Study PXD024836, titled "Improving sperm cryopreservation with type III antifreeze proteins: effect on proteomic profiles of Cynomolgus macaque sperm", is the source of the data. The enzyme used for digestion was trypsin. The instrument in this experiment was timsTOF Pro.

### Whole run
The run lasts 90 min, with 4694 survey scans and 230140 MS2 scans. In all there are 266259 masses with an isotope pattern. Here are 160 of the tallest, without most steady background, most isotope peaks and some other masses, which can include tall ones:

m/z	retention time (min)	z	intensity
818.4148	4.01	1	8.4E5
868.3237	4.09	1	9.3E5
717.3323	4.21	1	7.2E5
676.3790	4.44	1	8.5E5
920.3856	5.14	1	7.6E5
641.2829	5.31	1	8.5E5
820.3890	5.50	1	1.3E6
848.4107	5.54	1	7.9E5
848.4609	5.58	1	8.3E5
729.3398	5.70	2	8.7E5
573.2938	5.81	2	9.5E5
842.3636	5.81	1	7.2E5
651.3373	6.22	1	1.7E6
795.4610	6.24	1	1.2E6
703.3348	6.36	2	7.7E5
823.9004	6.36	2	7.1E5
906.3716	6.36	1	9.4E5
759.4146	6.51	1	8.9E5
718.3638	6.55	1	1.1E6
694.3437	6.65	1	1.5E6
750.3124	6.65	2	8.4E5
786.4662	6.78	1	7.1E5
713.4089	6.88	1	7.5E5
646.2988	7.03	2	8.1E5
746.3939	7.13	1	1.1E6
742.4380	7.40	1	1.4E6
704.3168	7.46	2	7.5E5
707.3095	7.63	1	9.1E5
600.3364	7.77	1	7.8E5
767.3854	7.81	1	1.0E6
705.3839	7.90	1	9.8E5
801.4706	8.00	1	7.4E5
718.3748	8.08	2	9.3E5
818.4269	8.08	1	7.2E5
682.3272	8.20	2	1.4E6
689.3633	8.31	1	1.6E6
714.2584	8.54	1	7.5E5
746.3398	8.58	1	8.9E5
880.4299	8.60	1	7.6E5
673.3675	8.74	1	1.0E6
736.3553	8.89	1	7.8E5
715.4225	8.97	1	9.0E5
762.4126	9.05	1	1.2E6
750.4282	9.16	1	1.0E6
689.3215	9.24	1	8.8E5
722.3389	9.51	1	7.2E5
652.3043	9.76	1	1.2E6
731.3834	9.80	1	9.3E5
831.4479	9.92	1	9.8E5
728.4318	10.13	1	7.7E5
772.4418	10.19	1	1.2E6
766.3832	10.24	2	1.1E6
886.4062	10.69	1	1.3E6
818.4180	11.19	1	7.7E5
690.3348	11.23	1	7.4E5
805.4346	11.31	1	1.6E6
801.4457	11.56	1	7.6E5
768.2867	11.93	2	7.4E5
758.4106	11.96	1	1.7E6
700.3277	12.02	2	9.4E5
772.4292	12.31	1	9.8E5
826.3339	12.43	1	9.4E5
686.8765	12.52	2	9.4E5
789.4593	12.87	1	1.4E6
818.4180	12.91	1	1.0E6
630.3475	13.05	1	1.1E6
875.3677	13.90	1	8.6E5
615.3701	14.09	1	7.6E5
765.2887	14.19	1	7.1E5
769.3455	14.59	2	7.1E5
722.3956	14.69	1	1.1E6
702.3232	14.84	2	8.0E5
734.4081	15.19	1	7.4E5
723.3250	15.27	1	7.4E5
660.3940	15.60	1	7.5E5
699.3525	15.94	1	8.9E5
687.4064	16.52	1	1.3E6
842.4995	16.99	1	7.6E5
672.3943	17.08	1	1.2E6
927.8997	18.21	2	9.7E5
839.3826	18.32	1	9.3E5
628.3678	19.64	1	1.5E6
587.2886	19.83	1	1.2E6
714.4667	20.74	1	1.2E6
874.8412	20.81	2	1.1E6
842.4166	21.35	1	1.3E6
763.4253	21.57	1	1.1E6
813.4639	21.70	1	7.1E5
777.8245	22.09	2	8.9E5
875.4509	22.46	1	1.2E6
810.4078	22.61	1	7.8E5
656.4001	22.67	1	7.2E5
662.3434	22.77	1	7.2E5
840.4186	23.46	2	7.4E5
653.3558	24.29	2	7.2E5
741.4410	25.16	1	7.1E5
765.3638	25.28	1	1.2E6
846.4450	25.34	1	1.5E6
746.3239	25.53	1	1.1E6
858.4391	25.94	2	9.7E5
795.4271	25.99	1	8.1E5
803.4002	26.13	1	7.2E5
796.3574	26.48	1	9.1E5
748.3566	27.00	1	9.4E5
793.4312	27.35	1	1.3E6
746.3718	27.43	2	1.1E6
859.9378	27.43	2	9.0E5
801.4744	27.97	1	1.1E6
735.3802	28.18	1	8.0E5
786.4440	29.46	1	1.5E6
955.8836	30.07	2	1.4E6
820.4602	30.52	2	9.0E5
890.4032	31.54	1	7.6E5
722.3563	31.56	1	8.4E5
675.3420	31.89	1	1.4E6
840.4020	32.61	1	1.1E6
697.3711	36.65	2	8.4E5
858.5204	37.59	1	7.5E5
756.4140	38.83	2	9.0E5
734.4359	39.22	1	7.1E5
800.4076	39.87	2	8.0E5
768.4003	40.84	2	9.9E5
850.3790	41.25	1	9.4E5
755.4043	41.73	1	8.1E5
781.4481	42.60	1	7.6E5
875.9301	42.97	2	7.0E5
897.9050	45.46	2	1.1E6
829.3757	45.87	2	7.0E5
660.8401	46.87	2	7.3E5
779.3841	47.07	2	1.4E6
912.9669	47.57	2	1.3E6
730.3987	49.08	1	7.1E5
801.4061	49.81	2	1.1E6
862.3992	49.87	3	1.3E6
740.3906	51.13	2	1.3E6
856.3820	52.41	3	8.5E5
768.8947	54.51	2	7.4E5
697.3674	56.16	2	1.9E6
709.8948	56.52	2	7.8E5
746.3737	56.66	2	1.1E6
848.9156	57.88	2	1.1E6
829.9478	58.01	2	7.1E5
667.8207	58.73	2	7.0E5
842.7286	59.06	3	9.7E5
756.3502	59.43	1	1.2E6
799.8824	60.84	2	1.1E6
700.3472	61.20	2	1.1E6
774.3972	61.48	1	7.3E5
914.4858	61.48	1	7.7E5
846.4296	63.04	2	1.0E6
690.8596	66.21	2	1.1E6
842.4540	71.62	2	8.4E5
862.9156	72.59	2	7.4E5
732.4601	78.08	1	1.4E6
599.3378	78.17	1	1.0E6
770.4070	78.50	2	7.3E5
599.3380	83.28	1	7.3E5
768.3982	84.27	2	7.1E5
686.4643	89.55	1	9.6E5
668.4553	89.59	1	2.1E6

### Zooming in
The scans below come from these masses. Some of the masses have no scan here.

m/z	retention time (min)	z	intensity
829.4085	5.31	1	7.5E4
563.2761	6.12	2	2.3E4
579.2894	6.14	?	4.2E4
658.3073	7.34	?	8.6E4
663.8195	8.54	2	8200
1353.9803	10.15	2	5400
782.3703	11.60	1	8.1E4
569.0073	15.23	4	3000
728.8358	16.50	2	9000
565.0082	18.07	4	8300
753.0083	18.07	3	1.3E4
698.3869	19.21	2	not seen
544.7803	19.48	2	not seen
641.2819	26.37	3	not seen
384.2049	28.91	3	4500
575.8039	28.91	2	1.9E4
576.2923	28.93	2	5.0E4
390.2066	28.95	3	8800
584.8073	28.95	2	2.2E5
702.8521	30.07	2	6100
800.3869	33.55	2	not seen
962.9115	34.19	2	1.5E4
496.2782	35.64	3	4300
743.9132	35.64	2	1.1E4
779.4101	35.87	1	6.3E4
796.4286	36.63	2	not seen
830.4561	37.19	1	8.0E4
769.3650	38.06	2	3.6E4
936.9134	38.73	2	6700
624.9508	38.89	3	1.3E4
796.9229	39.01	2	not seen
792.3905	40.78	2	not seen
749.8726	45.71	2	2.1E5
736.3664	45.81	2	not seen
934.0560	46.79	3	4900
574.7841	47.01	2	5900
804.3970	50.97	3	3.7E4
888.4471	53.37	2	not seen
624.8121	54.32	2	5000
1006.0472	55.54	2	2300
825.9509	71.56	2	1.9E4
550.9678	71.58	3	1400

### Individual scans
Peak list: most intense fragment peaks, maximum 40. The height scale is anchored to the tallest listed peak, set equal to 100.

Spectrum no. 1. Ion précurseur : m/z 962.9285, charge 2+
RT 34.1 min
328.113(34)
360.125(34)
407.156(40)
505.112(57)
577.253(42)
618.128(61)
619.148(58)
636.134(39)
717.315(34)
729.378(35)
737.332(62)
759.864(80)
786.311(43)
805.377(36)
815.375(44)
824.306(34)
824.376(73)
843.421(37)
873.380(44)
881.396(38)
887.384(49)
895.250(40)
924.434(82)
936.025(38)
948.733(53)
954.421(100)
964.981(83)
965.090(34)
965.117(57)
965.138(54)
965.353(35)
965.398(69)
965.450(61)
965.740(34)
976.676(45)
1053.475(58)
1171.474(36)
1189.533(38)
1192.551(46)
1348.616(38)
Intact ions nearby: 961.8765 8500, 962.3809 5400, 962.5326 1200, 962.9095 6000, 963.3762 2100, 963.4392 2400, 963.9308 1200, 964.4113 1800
First choice: YNEQSLHESLFGEESR (probable, 85%)
Peak assignments:
m/z 407.156: b3
m/z 577.253: y5
m/z 717.315: b6-18
m/z 759.864: y13^2
m/z 815.375: y14-18^2
m/z 824.376: y14^2
m/z 881.396: y15^2
m/z 924.434: y8
m/z 954.421: parent-17^2
m/z 1053.475: y9
m/z 1348.616: b11

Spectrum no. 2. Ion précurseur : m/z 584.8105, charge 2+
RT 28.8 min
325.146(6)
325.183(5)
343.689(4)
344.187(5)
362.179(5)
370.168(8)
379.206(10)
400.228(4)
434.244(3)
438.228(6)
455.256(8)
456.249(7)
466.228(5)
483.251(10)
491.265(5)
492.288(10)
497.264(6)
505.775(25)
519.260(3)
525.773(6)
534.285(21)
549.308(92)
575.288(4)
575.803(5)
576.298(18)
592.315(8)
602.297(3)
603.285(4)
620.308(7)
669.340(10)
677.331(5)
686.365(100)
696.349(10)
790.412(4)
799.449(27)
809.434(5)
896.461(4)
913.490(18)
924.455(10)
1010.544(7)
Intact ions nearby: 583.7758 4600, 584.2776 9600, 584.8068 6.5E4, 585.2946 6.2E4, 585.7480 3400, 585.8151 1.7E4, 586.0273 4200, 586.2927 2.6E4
First choice: TGPNLHGLFGR (confident, 99%)
Peak assignments:
m/z 325.183: int(PNL)
m/z 343.689: y6^2
m/z 362.179: y3-17
m/z 370.168: b4
m/z 379.206: y3
m/z 400.228: y7^2
m/z 455.256: a5
m/z 466.228: b5-17
m/z 483.251: b5
m/z 492.288: y4
m/z 497.264: y9-17^2
m/z 505.775: y9^2
m/z 519.260: int(PNLHG)
m/z 525.773: y10-17^2
m/z 534.285: y10^2
m/z 549.308: y5
m/z 575.803: parent-18^2
m/z 576.298: parent-17^2
m/z 592.315: a6
m/z 602.297: b6-18
m/z 603.285: b6-17
m/z 620.308: b6
m/z 669.340: y6-17
m/z 677.331: b7
m/z 686.365: y6
m/z 790.412: b8
m/z 799.449: y7
m/z 896.461: y8-17
m/z 913.490: y8
m/z 1010.544: y9

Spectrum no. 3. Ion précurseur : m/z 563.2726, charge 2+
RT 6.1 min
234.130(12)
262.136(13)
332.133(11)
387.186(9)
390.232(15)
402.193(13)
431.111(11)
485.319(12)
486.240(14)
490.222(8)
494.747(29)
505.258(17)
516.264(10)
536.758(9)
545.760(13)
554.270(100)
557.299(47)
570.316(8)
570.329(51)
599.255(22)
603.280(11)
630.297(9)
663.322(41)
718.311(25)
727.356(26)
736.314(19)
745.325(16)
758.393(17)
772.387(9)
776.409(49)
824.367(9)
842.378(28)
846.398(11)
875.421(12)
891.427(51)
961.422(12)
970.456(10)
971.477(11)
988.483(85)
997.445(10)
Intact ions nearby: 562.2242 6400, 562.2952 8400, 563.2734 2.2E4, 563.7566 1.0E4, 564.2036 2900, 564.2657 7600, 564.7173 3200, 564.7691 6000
First choice: HPDLGTDKDK (confident, 99%)
Peak assignments:
m/z 262.136: y2
m/z 332.133: b3-18
m/z 387.186: int(DLGT)
m/z 390.232: y3
m/z 402.193: int(GTDK)
m/z 486.240: y9-17^2
m/z 490.222: b9^2
m/z 494.747: y9^2
m/z 505.258: y4
m/z 554.270: parent-18^2
m/z 603.280: b6-18
m/z 663.322: y6
m/z 718.311: b7-18
m/z 736.314: b7
m/z 758.393: y7-18
m/z 776.409: y7
m/z 846.398: b8-18
m/z 891.427: y8
m/z 961.422: b9-18
m/z 970.456: y9-18
m/z 988.483: y9

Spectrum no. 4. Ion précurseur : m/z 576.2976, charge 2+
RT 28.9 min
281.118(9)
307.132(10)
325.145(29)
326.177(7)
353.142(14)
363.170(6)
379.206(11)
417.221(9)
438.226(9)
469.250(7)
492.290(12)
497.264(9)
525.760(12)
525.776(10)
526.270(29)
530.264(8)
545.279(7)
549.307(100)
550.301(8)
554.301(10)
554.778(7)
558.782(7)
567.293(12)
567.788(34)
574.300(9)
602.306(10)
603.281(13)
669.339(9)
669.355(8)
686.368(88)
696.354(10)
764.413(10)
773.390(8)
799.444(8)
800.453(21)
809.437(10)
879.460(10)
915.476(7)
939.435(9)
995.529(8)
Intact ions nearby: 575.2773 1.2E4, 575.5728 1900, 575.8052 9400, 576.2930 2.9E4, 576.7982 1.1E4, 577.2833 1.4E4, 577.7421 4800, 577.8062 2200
Against scan 2, the neutral mass is about 17.03 Da lighter. Shared peaks include that scan's y3, y4, y5, y6 and y7. Moved by the same mass, divided by the ion's charge: that scan's b4 to 353.142, b6 to 603.281, b8 to 773.390, y9^2 to 497.264, y10^2 to 525.776.
First choice: TGPN(-nh3)LHGLFGR (likely, 75%)
Peak assignments:
m/z 353.142: b4
m/z 379.206: y3
m/z 492.290: y4
m/z 497.264: y9^2
m/z 525.776: y10^2
m/z 549.307: y5
m/z 567.293: parent-18^2
m/z 567.788: parent-17^2
m/z 603.281: b6
m/z 669.339: y6-17
m/z 686.368: y6
m/z 773.390: b8
m/z 799.444: y7

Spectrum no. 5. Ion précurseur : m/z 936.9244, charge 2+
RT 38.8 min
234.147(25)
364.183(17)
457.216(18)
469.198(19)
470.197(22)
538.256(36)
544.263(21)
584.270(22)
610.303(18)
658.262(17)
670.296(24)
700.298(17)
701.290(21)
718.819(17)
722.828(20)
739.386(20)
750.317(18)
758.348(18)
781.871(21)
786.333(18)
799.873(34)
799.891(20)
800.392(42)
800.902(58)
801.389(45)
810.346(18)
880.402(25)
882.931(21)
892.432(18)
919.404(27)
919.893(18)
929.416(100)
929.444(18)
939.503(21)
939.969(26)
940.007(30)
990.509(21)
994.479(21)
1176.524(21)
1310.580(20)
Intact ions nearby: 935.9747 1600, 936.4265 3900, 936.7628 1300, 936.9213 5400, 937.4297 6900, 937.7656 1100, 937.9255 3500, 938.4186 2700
First choice: no reliable match

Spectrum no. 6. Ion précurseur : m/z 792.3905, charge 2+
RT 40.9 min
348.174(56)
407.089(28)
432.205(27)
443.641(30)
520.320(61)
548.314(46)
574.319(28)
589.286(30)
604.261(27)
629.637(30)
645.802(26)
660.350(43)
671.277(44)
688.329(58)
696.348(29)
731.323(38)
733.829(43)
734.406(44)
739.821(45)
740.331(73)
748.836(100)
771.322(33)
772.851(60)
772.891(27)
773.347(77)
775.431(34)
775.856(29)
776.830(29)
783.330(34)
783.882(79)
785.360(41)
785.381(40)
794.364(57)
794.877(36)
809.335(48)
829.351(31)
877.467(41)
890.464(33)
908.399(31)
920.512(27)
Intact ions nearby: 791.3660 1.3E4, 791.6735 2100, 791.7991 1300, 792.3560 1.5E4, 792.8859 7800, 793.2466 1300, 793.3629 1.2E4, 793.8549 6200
First choice: PLSHLQVDGGMTSNK (likely, 65%)
Peak assignments:
m/z 432.205: y4-17
m/z 520.320: a5
m/z 548.314: b5
m/z 775.431: b7
m/z 783.882: parent-17^2
m/z 809.335: y8
m/z 890.464: b8
m/z 908.399: y9

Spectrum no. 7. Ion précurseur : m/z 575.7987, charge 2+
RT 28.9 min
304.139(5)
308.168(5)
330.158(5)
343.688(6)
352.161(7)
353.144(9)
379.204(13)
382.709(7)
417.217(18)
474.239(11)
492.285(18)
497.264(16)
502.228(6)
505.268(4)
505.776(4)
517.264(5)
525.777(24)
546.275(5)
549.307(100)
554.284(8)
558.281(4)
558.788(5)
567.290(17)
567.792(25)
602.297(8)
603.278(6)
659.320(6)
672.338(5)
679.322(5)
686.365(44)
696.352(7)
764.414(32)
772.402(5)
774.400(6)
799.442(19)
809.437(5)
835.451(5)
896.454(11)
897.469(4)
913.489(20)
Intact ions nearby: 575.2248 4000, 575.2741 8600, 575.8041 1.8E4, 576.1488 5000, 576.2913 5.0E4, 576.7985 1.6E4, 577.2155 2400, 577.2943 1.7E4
Relative to scan 2, the neutral mass is about 18.02 Da lighter. Recurring here: that scan's y3, y4, y5, y6, y6^2, y7, y8 and y9^2. Moved by the same mass: scan 2's b6 to 602.297, b7 to 659.320, b8 to 772.402.
First choice: T(-h2o)GPNLHGLFGR (probable, 90%)
Peak assignments:
m/z 308.168: int(LHG)
m/z 330.158: b7^2
m/z 343.688: y6^2
m/z 352.161: b4
m/z 379.204: y3
m/z 492.285: y4
m/z 497.264: y9-17^2
m/z 505.776: y9^2
m/z 525.777: y10-17^2
m/z 549.307: y5
m/z 567.290: parent-17^2
m/z 602.297: b6
m/z 659.320: b7
m/z 686.365: y6
m/z 772.402: b8
m/z 799.442: y7
m/z 896.454: y8-17
m/z 913.489: y8

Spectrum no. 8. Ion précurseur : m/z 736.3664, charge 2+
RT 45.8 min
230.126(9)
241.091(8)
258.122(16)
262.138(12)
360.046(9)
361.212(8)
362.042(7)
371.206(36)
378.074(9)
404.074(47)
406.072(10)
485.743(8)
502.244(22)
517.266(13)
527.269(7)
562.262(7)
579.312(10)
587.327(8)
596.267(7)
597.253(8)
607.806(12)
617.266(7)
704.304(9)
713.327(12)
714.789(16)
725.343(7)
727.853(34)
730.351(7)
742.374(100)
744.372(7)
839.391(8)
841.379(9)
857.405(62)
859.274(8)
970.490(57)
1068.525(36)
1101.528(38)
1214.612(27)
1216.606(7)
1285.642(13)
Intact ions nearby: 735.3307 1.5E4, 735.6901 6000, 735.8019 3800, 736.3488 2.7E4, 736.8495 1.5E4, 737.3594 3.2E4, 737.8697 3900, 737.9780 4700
First choice: WALMIDPQGQANK (confident, 99%)
Peak assignments:
m/z 230.126: a2
m/z 258.122: b2
m/z 371.206: b3
m/z 485.743: y9^2
m/z 502.244: b4
m/z 517.266: y5
m/z 607.806: y11^2
m/z 725.343: y7-17
m/z 727.853: parent-17^2
m/z 730.351: b6
m/z 742.374: y7
m/z 839.391: y8-18
m/z 857.405: y8
m/z 970.490: y9
m/z 1101.528: y10
m/z 1214.612: y11
m/z 1285.642: y12

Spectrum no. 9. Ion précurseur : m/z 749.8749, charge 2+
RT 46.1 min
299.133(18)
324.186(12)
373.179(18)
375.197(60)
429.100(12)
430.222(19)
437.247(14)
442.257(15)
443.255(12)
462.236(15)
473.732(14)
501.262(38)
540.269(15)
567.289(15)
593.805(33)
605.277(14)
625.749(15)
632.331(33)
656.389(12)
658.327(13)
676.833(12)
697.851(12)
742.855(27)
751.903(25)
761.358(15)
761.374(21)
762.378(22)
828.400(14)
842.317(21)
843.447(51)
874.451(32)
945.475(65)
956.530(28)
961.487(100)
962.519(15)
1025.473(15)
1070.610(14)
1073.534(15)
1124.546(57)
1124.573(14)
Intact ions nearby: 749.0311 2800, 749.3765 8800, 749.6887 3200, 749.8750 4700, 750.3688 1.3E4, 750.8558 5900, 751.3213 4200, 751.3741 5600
First choice: NFLYSLESSPSVR (probable, 90%)
Peak assignments:
m/z 375.197: b3
m/z 632.331: y6
m/z 761.374: y7
m/z 874.451: y8
m/z 961.487: y9
m/z 1124.546: y10

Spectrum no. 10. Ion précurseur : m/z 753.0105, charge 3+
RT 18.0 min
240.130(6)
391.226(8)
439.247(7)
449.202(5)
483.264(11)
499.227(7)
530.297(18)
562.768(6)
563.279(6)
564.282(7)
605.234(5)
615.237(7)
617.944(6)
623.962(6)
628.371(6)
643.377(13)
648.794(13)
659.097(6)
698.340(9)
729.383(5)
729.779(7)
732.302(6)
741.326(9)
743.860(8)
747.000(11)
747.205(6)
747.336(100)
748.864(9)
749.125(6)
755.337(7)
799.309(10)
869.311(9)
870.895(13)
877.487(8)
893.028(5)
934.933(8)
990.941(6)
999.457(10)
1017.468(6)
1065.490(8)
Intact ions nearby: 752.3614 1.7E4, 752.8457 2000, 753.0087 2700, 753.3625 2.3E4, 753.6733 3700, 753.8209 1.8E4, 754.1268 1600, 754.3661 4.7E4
First choice: QMEKDETVGDC(cam)SPHIANIGR (probable, 90%)
Peak assignments:
m/z 439.247: y8^2
m/z 499.227: b4-18
m/z 530.297: y5
m/z 562.768: y10^2
m/z 615.237: b5-17
m/z 643.377: y6
m/z 648.794: y12^2
m/z 698.340: y13^2
m/z 747.000: parent-18^3
m/z 747.336: parent-17^3
m/z 748.864: y14^2
m/z 799.309: b14-17^2
m/z 870.895: y16^2
m/z 877.487: y8
m/z 934.933: y17^2
m/z 990.941: y18-17^2
m/z 999.457: y18^2

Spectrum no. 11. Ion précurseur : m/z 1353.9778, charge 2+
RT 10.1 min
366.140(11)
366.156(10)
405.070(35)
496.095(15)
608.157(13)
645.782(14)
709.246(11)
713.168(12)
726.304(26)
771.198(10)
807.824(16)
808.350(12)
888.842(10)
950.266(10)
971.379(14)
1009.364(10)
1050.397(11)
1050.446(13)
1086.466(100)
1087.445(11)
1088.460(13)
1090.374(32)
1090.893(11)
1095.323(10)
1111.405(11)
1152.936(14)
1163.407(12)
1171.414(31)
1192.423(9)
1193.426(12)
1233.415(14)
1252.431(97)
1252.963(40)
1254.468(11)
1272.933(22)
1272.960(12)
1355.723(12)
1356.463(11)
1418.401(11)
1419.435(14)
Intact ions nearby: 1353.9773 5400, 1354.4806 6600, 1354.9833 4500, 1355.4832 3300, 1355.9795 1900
First choice: not identified

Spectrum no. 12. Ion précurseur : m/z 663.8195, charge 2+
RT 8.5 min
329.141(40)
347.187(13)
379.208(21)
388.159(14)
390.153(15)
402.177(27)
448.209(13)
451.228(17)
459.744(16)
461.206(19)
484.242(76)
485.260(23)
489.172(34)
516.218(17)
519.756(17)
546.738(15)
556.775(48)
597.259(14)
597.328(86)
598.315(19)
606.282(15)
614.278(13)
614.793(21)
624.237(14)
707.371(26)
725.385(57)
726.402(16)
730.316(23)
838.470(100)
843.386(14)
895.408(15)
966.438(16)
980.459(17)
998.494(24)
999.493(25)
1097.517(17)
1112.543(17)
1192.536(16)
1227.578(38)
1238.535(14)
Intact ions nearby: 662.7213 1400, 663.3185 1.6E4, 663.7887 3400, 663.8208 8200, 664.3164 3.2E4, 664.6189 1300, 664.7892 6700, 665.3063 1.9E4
First choice: VDNC(cam)LQLHEAK (confident, 99%)
Peak assignments:
m/z 329.141: b3
m/z 347.187: y3
m/z 379.208: int(QLH)
m/z 388.159: int(NC(cam)L)
m/z 402.177: int(C(cam)LQ)
m/z 451.228: int(LHEA)
m/z 484.242: y4
m/z 489.172: b4
m/z 516.218: int(NC(cam)LQ)
m/z 546.738: b9-17^2
m/z 556.775: y9^2
m/z 597.328: y5
m/z 614.278: y10^2
m/z 707.371: y6-18
m/z 725.385: y6
m/z 730.316: b6
m/z 838.470: y7
m/z 843.386: b7
m/z 980.459: b8
m/z 998.494: y8
m/z 999.493: y8 M+1
m/z 1112.543: y9
m/z 1227.578: y10

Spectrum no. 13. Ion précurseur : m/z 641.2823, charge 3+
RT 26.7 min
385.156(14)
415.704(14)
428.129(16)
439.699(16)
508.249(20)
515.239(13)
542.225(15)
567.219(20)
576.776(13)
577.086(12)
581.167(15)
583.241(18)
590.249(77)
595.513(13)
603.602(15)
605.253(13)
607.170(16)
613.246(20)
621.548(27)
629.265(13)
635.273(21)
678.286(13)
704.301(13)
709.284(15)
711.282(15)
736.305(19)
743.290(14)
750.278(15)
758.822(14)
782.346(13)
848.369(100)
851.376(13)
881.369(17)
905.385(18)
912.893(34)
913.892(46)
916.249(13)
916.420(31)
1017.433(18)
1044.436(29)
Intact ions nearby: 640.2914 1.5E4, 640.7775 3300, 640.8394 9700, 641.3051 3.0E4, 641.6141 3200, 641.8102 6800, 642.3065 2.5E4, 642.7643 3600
First choice: PESGLQEHYSNLC(cam)MEK (unlikely, 35%); or PESGIQEHYSNLC(cam)MEK (unlikely, 35%)
Peak assignments, assuming the first:
m/z 439.699: b8^2
m/z 508.249: int(LQEH)
m/z 567.219: y4
m/z 613.246: b11-17^2
m/z 635.273: parent-18^3
m/z 711.282: y11-17^2
m/z 848.369: y14^2
m/z 881.369: y7
m/z 912.893: y15^2
m/z 1044.436: y8

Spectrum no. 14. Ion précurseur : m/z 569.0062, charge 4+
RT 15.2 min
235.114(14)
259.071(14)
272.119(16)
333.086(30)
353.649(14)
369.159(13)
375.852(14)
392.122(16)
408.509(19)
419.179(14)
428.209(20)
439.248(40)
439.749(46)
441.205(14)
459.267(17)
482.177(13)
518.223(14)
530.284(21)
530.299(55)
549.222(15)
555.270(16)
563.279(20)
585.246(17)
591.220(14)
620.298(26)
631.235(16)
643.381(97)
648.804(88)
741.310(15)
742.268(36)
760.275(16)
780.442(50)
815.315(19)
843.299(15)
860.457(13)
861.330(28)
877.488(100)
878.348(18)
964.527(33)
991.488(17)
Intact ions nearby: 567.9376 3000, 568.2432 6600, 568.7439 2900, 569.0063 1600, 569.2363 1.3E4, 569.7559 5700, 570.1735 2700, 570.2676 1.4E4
Against scan 10, this peptide measures about 15.99 Da heavier. Recurring here: that scan's y5, y6, y8, y8^2 and y12^2.
First choice: QM(ox)EKDETVGDC(cam)SPHIANIGR (probable, 90%)
Peak assignments:
m/z 259.071: b2-17
m/z 333.086: int(GDC(cam))
m/z 439.248: y8^2
m/z 459.267: y4
m/z 482.177: int(C(cam)SPH)
m/z 530.299: y5
m/z 620.298: y11^2
m/z 631.235: b5-17
m/z 643.381: y6
m/z 648.804: y12^2
m/z 760.275: b6-17
m/z 780.442: y7
m/z 860.457: y8-17
m/z 861.330: b7-17
m/z 877.488: y8
m/z 878.348: b7
m/z 964.527: y9

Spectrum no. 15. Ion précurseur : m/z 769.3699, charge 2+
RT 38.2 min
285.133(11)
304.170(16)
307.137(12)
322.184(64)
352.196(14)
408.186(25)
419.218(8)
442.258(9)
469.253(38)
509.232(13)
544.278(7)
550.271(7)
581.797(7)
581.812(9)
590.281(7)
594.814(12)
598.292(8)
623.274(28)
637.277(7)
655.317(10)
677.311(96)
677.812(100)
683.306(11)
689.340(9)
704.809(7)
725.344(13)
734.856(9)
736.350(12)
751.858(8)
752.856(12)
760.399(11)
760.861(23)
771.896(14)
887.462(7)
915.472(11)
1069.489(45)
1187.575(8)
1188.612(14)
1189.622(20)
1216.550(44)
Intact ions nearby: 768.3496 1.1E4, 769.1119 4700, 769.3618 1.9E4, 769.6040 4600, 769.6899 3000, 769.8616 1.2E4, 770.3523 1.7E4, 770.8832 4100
First choice: ALHFGEFLNTTC(cam)K (confident, 99%)
Peak assignments:
m/z 285.133: int(HF)
m/z 304.170: b3-18
m/z 307.137: y2
m/z 322.184: b3
m/z 408.186: y3
m/z 469.253: b4
m/z 509.232: y4
m/z 623.274: y5
m/z 655.317: b6
m/z 677.311: y11^2
m/z 677.812: y11^2 M+1
m/z 725.344: y12-17^2
m/z 736.350: y6
m/z 760.861: parent-17^2
m/z 915.472: b8
m/z 1069.489: y9
m/z 1216.550: y10

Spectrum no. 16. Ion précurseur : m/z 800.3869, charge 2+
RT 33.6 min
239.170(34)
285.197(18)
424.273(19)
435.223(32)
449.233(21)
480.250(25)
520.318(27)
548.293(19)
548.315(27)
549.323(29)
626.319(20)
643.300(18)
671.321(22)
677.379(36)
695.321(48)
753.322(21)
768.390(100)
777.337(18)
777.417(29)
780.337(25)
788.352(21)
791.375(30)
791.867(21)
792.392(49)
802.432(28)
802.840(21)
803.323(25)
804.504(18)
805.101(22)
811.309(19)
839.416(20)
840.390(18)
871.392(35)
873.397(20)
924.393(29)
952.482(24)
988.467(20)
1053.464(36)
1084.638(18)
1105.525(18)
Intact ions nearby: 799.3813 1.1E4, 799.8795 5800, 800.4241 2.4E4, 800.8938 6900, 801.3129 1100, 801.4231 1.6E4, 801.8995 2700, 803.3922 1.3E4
First choice: PLSHLQVDGGM(ox)TSNK (unlikely, 35%)
Peak assignments:
m/z 449.233: y4
m/z 548.315: b5
m/z 643.300: y12-17^2
m/z 695.321: y13^2
m/z 768.390: parent-64^2
m/z 791.375: parent-18^2
m/z 791.867: parent-17^2
m/z 924.393: y9
m/z 988.467: y10-64

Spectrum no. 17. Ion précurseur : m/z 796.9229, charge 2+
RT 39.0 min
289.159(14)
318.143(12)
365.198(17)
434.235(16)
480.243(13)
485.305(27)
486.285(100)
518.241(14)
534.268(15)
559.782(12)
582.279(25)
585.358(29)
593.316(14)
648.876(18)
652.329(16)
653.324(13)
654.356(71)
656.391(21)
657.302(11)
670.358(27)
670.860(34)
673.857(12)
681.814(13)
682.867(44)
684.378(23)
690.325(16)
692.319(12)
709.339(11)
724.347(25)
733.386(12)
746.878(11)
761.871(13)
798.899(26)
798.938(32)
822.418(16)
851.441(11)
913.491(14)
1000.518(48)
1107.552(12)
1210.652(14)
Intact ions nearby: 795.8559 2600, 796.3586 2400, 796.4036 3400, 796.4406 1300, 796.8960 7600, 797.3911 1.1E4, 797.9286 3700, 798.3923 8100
First choice: EVGPPLSQEAVPLQ(deam)K (probable, 95%)
Peak assignments:
m/z 480.243: b5
m/z 486.285: y4
m/z 585.358: y5
m/z 593.316: b6
m/z 654.356: y12^2
m/z 656.391: y6
m/z 673.857: y13-18^2
m/z 682.867: y13^2
m/z 913.491: y8
m/z 1000.518: y9
m/z 1107.552: b11
m/z 1210.652: y11

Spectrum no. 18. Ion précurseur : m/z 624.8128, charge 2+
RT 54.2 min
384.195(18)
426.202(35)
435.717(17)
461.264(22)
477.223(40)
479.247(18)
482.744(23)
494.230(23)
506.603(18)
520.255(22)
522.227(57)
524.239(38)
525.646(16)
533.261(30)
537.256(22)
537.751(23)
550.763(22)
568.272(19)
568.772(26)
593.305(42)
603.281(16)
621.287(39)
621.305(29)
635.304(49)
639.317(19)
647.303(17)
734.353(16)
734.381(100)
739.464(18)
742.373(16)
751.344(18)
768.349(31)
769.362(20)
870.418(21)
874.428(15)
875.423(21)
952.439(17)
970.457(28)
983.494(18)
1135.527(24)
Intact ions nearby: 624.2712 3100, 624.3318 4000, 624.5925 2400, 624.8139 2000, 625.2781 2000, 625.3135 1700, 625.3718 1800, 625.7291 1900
First choice: no peptide assigned

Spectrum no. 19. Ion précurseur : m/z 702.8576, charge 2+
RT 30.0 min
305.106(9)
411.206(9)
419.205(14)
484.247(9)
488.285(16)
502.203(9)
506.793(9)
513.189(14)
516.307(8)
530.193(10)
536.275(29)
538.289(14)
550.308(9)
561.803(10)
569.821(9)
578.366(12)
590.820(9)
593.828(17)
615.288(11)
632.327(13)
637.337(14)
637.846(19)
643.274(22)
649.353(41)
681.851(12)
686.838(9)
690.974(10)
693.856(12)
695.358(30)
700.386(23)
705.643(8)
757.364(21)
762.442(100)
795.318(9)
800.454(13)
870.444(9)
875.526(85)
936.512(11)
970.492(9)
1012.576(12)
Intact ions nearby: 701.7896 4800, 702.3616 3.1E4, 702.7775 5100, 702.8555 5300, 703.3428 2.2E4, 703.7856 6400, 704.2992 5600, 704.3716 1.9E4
First choice: MSSSHLLLTPYR (confident, 99%)
Peak assignments:
m/z 502.203: a5
m/z 506.793: y8^2
m/z 530.193: b5
m/z 536.275: y4
m/z 550.308: y9^2
m/z 593.828: y10^2
m/z 615.288: a6
m/z 632.327: y5-17
m/z 637.337: y11^2
m/z 643.274: b6
m/z 649.353: y5
m/z 693.856: parent-18^2
m/z 762.442: y6
m/z 875.526: y7
m/z 970.492: b9
m/z 1012.576: y8

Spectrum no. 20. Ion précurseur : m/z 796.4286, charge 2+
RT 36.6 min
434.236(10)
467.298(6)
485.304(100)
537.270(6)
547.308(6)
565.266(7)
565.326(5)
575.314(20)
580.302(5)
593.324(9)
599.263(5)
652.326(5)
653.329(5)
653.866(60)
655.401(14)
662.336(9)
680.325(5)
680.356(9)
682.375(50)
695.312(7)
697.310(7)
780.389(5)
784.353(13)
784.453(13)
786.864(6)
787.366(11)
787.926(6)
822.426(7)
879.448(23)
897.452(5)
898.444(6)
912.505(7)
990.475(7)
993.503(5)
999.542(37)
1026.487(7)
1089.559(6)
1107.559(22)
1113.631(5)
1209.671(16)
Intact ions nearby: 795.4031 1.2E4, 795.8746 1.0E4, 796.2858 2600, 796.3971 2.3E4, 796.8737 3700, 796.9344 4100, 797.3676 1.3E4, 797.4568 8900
Relative to scan 17, this peptide measures about 0.99 Da lighter. Recurring here: scan 17's b6 and b11. Shifted by that mass, divided by the ion's charge: that scan's y4 to 485.304, y8 to 912.505, y9 to 999.542, y11 to 1209.671, y12^2 to 653.866.
First choice: EVGPPLSQEAVPLQK (confident, 99%)
Peak assignments:
m/z 485.304: y4
m/z 565.326: a6
m/z 575.314: b6-18
m/z 593.324: b6
m/z 652.326: int(PPLSQE)
m/z 653.866: y12^2
m/z 680.356: b7
m/z 682.375: y13^2
m/z 784.453: y7
m/z 912.505: y8
m/z 990.475: b10-18
m/z 999.542: y9
m/z 1107.559: b11
m/z 1209.671: y11

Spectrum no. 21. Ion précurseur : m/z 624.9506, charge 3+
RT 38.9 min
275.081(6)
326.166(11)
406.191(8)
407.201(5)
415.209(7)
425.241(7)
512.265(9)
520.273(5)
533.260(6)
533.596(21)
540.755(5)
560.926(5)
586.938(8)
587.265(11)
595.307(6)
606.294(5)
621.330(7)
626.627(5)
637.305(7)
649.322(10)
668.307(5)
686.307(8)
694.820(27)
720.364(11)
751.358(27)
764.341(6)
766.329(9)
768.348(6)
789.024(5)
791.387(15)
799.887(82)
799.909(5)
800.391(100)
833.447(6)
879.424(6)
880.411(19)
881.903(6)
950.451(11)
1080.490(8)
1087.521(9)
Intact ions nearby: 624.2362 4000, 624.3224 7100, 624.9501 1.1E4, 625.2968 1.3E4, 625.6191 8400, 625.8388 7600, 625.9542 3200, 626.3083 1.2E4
First choice: NC(cam)PLDVSHAIC(cam)SIGDSK (confident, 99%)
Peak assignments:
m/z 275.081: b2
m/z 326.166: int(PLD)
m/z 406.191: y4
m/z 512.265: int(PLDVS)
m/z 533.596: y15^3
m/z 586.938: y16^3
m/z 606.294: y6
m/z 637.305: y12^2
m/z 649.322: int(PLDVSH)
m/z 686.307: y13-17^2
m/z 694.820: y13^2
m/z 751.358: y14^2
m/z 766.329: y7
m/z 791.387: y15-17^2
m/z 799.887: y15^2
m/z 800.391: y15^2 M+1
m/z 879.424: y8
m/z 950.451: y9
m/z 1087.521: y10

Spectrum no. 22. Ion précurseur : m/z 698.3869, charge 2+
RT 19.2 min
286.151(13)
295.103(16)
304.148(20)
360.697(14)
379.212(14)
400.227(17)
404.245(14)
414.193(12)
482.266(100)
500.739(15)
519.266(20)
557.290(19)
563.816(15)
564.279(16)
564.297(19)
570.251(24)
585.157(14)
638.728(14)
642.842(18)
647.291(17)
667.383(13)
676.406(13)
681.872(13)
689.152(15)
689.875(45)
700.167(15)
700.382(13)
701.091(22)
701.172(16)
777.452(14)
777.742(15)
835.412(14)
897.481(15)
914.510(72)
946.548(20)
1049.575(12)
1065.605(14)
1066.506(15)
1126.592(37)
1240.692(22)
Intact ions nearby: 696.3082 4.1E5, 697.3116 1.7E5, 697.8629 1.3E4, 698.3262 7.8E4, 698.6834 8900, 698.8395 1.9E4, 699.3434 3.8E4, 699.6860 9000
First choice: IRPDHTLLFQR (confident, 99%)
Peak assignments:
m/z 286.151: y2-17
m/z 482.266: b4
m/z 676.406: y5
m/z 689.875: parent-17^2
m/z 777.452: y6
m/z 897.481: y7-17
m/z 914.510: y7
m/z 1126.592: y9

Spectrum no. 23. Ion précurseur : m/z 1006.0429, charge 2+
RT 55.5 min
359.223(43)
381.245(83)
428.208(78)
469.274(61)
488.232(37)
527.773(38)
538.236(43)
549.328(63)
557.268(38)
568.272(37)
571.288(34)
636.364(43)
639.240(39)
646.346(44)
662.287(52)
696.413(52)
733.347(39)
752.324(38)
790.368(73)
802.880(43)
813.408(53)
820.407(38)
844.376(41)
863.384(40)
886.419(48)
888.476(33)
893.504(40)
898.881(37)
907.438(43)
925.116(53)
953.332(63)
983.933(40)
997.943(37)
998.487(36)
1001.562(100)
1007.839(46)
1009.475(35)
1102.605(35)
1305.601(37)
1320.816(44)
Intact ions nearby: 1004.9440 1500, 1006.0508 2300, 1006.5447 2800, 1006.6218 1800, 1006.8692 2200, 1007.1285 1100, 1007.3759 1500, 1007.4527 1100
First choice: LPAVPASSWTPPPGLAPPQK (probable, 90%)
Peak assignments:
m/z 381.245: b4
m/z 469.274: y4
m/z 549.328: b6
m/z 636.364: b7
m/z 1001.562: y10
m/z 1102.605: y11

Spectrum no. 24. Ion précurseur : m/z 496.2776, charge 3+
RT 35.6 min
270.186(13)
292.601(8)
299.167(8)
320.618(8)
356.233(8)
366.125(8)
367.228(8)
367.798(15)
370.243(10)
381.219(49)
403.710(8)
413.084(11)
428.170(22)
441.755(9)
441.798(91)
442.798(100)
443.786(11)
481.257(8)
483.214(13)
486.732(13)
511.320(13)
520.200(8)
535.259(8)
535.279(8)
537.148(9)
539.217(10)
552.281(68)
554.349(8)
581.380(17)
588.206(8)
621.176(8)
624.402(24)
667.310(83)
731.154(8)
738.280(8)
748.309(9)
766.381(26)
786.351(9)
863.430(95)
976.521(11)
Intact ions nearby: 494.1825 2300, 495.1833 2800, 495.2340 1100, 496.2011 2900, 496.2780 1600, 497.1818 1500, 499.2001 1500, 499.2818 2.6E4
First choice: VGLQILPVDGNPHK (confident, 99%)
Peak assignments:
m/z 270.186: b3
m/z 299.167: int(GLQ)
m/z 381.219: y3
m/z 483.214: int(PVDGN)
m/z 511.320: b5
m/z 535.259: y5-17
m/z 552.281: y5
m/z 624.402: b6
m/z 667.310: y6
m/z 766.381: y7
m/z 863.430: y8
m/z 976.521: y9

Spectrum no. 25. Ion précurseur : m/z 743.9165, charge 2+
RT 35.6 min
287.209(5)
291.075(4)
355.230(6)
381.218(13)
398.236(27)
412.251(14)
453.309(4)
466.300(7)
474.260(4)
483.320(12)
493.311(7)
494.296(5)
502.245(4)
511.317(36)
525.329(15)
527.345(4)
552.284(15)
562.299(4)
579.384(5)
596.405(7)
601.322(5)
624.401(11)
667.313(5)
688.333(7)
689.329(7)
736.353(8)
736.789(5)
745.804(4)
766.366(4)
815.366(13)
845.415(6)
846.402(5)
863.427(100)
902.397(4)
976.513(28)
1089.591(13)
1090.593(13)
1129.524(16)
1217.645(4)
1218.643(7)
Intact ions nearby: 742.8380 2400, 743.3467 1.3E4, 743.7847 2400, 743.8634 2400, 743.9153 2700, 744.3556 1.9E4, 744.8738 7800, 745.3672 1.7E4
The same neutral mass as scan 24, in a different charge state and at about the same time. Recurring here: that scan's b5, b6, y3, y5, y6, y7, y8 and y9.
First choice: VGLQILPVDGNPHK (confident, 99%)
Peak assignments:
m/z 355.230: int(LQI)
m/z 381.218: y3
m/z 398.236: b4
m/z 412.251: int(GLQI)
m/z 483.320: a5
m/z 493.311: b5-18
m/z 494.296: b5-17
m/z 511.317: b5
m/z 552.284: y5
m/z 596.405: a6
m/z 624.401: b6
m/z 667.313: y6
m/z 766.366: y7
m/z 845.415: y8-18
m/z 846.402: y8-17
m/z 863.427: y8
m/z 976.513: y9
m/z 1089.591: y10
m/z 1090.593: y10 M+1
m/z 1217.645: y11
m/z 1218.643: y11 M+1
Apparently also in the isolation window: IFVGGLSPDTPEEK (2+), giving y4 502.245, y7 815.366, y8 902.397, y11 1129.524

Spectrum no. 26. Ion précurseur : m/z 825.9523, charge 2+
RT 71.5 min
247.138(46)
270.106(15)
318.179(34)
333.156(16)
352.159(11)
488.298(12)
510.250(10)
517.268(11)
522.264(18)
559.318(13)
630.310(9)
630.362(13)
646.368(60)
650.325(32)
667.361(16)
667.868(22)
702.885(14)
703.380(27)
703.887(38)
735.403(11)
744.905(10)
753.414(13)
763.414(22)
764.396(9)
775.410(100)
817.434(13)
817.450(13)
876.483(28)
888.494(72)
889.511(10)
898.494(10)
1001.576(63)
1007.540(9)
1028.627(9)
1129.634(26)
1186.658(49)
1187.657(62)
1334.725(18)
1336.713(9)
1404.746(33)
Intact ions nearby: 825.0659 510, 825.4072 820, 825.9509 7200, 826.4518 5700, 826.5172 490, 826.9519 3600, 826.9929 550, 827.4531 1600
First choice: FVAFGQLIEGTEVLK (confident, 99%)
Peak assignments:
m/z 247.138: b2
m/z 318.179: b3
m/z 488.298: y4
m/z 522.264: b5
m/z 646.368: y6
m/z 650.325: b6
m/z 667.361: y12^2
m/z 667.868: y12^2 M+1
m/z 702.885: y13^2
m/z 763.414: b7
m/z 775.410: y7
m/z 817.450: parent-17^2
m/z 876.483: b8
m/z 888.494: y8
m/z 1001.576: y9
m/z 1129.634: y10
m/z 1186.658: y11
m/z 1187.657: y11 M+1
m/z 1404.746: y13

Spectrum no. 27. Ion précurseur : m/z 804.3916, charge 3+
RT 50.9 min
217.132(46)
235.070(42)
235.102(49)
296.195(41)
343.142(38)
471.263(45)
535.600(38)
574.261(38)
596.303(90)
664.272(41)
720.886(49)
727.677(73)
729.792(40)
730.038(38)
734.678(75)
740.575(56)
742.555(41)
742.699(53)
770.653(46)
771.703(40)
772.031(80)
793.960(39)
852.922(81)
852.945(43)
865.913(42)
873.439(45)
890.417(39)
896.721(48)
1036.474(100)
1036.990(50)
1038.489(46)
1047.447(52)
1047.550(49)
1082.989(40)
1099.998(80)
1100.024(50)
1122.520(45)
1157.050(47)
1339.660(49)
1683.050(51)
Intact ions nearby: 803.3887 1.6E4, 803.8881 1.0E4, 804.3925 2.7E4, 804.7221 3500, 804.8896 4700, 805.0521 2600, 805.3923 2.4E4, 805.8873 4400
First choice: VLQEYEMEVVPNKDFLNDTK (possible, 60%)
Peak assignments:
m/z 596.303: y10^2
m/z 1100.024: y18^2

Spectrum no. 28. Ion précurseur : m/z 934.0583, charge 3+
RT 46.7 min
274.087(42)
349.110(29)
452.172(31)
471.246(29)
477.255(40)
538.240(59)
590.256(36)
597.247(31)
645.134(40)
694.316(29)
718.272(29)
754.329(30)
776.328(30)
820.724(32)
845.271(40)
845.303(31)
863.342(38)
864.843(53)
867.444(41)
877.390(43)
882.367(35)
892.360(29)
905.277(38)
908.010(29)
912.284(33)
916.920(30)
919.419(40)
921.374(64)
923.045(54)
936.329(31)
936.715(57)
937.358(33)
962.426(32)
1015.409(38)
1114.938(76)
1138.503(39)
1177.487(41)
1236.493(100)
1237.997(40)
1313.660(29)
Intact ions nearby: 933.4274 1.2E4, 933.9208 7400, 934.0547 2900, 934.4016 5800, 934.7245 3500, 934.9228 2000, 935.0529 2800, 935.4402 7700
First choice: GGSKPFPC(cam)EEDDVFC(cam)GMLHC(cam)SGVSK (possible, 60%)
Peak assignments:
m/z 863.342: b15^2

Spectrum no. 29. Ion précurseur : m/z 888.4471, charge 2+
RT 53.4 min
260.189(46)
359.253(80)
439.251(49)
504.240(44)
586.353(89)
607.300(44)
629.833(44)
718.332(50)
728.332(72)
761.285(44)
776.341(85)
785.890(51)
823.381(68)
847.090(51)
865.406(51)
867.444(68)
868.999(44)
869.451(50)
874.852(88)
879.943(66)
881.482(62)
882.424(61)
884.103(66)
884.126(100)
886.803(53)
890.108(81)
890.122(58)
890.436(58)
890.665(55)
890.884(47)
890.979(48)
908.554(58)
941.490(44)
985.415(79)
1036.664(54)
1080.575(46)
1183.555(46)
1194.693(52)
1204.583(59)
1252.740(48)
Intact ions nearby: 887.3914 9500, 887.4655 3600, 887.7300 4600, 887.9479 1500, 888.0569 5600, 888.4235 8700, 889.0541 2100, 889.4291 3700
First choice: unassigned

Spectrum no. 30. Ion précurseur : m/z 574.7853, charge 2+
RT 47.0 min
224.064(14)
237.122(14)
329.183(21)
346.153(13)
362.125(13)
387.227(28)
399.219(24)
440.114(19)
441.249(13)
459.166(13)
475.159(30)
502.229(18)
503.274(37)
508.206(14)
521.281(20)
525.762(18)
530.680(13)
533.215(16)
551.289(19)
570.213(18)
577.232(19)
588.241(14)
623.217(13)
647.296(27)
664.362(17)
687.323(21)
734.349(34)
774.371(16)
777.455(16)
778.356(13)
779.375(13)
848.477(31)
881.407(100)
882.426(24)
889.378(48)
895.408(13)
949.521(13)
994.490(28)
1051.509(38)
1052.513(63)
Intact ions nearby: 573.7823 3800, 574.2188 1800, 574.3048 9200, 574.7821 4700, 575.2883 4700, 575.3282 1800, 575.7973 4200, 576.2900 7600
First choice: PGIFC(cam)AGADLK (confident, 99%)
Peak assignments:
m/z 503.274: y5
m/z 734.349: y7
m/z 881.407: y8
m/z 889.378: b9
m/z 994.490: y9
m/z 1051.509: y10

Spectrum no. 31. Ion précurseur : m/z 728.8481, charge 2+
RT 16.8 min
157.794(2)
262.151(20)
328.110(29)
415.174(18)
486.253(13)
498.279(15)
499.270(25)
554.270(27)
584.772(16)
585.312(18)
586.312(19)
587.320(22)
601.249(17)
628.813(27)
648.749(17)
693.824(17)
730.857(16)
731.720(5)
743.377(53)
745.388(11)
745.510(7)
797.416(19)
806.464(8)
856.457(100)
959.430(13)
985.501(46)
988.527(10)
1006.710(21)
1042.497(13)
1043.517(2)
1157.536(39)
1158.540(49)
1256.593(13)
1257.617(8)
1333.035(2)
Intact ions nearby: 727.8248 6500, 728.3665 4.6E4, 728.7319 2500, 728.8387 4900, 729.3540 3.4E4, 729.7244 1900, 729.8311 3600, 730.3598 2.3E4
First choice: AEVDGEISASHVSR (confident, 99%)
Peak assignments:
m/z 262.151: y2
m/z 415.174: b4
m/z 498.279: y4
m/z 585.312: y5
m/z 601.249: b6
m/z 628.813: y12^2
m/z 743.377: y7
m/z 856.457: y8
m/z 959.430: b10
m/z 985.501: y9
m/z 1157.536: y11
m/z 1158.540: y11 M+1

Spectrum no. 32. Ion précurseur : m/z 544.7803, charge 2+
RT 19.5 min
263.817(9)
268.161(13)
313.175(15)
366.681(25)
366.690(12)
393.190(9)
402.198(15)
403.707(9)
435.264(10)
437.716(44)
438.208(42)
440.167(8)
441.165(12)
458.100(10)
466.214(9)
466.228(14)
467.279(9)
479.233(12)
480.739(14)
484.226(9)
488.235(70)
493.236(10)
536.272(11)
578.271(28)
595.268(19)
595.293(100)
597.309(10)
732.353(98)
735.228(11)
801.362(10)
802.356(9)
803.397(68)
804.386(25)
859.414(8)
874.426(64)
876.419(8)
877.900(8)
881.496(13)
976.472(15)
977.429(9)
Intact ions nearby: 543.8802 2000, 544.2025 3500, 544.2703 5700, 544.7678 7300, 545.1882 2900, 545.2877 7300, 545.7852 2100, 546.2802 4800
First choice: LTAAHC(cam)FLR (confident, 99%)
Peak assignments:
m/z 268.161: b3-18
m/z 366.681: y5^2
m/z 402.198: y6^2
m/z 435.264: y3
m/z 437.716: y7^2
m/z 440.167: int(AAHC(cam))
m/z 479.233: y8-18^2
m/z 488.235: y8^2
m/z 536.272: parent-17^2
m/z 578.271: y4-17
m/z 595.293: y4
m/z 732.353: y5
m/z 801.362: b7
m/z 803.397: y6
m/z 874.426: y7

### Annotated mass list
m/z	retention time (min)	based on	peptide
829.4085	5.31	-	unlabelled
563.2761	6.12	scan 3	HPDLGTDKDK
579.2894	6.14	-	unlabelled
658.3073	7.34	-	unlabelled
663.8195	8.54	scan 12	VDNC(cam)LQLHEAK
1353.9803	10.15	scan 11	unlabelled
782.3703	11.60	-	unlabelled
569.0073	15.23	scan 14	QM(ox)EKDETVGDC(cam)SPHIANIGR
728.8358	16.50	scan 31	AEVDGEISASHVSR
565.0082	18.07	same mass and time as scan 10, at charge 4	QMEKDETVGDC(cam)SPHIANIGR
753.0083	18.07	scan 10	QMEKDETVGDC(cam)SPHIANIGR
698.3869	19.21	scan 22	IRPDHTLLFQR
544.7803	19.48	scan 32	LTAAHC(cam)FLR
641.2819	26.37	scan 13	PESGLQEHYSNLC(cam)MEK (only a guess)
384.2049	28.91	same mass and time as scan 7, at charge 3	T(-h2o)GPNLHGLFGR
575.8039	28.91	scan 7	T(-h2o)GPNLHGLFGR
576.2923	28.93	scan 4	TGPN(-nh3)LHGLFGR (uncertain)
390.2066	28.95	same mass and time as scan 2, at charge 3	TGPNLHGLFGR
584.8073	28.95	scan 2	TGPNLHGLFGR
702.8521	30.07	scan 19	MSSSHLLLTPYR
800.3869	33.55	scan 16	PLSHLQVDGGM(ox)TSNK (only a guess)
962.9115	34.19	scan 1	YNEQSLHESLFGEESR
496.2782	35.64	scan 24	VGLQILPVDGNPHK
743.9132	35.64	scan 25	VGLQILPVDGNPHK
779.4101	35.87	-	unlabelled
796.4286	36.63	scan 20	EVGPPLSQEAVPLQK
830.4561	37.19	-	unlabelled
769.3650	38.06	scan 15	ALHFGEFLNTTC(cam)K
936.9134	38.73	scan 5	unlabelled
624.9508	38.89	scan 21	NC(cam)PLDVSHAIC(cam)SIGDSK
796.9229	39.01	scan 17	EVGPPLSQEAVPLQ(deam)K
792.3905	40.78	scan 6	PLSHLQVDGGMTSNK (uncertain)
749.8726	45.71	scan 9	NFLYSLESSPSVR
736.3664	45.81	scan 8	WALMIDPQGQANK
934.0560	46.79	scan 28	GGSKPFPC(cam)EEDDVFC(cam)GMLHC(cam)SGVSK (uncertain)
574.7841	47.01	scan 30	PGIFC(cam)AGADLK
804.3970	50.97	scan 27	VLQEYEMEVVPNKDFLNDTK (uncertain)
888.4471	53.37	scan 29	unlabelled
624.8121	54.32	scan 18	unlabelled
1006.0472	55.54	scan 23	LPAVPASSWTPPPGLAPPQK
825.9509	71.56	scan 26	FVAFGQLIEGTEVLK
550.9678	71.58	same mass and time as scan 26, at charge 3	FVAFGQLIEGTEVLK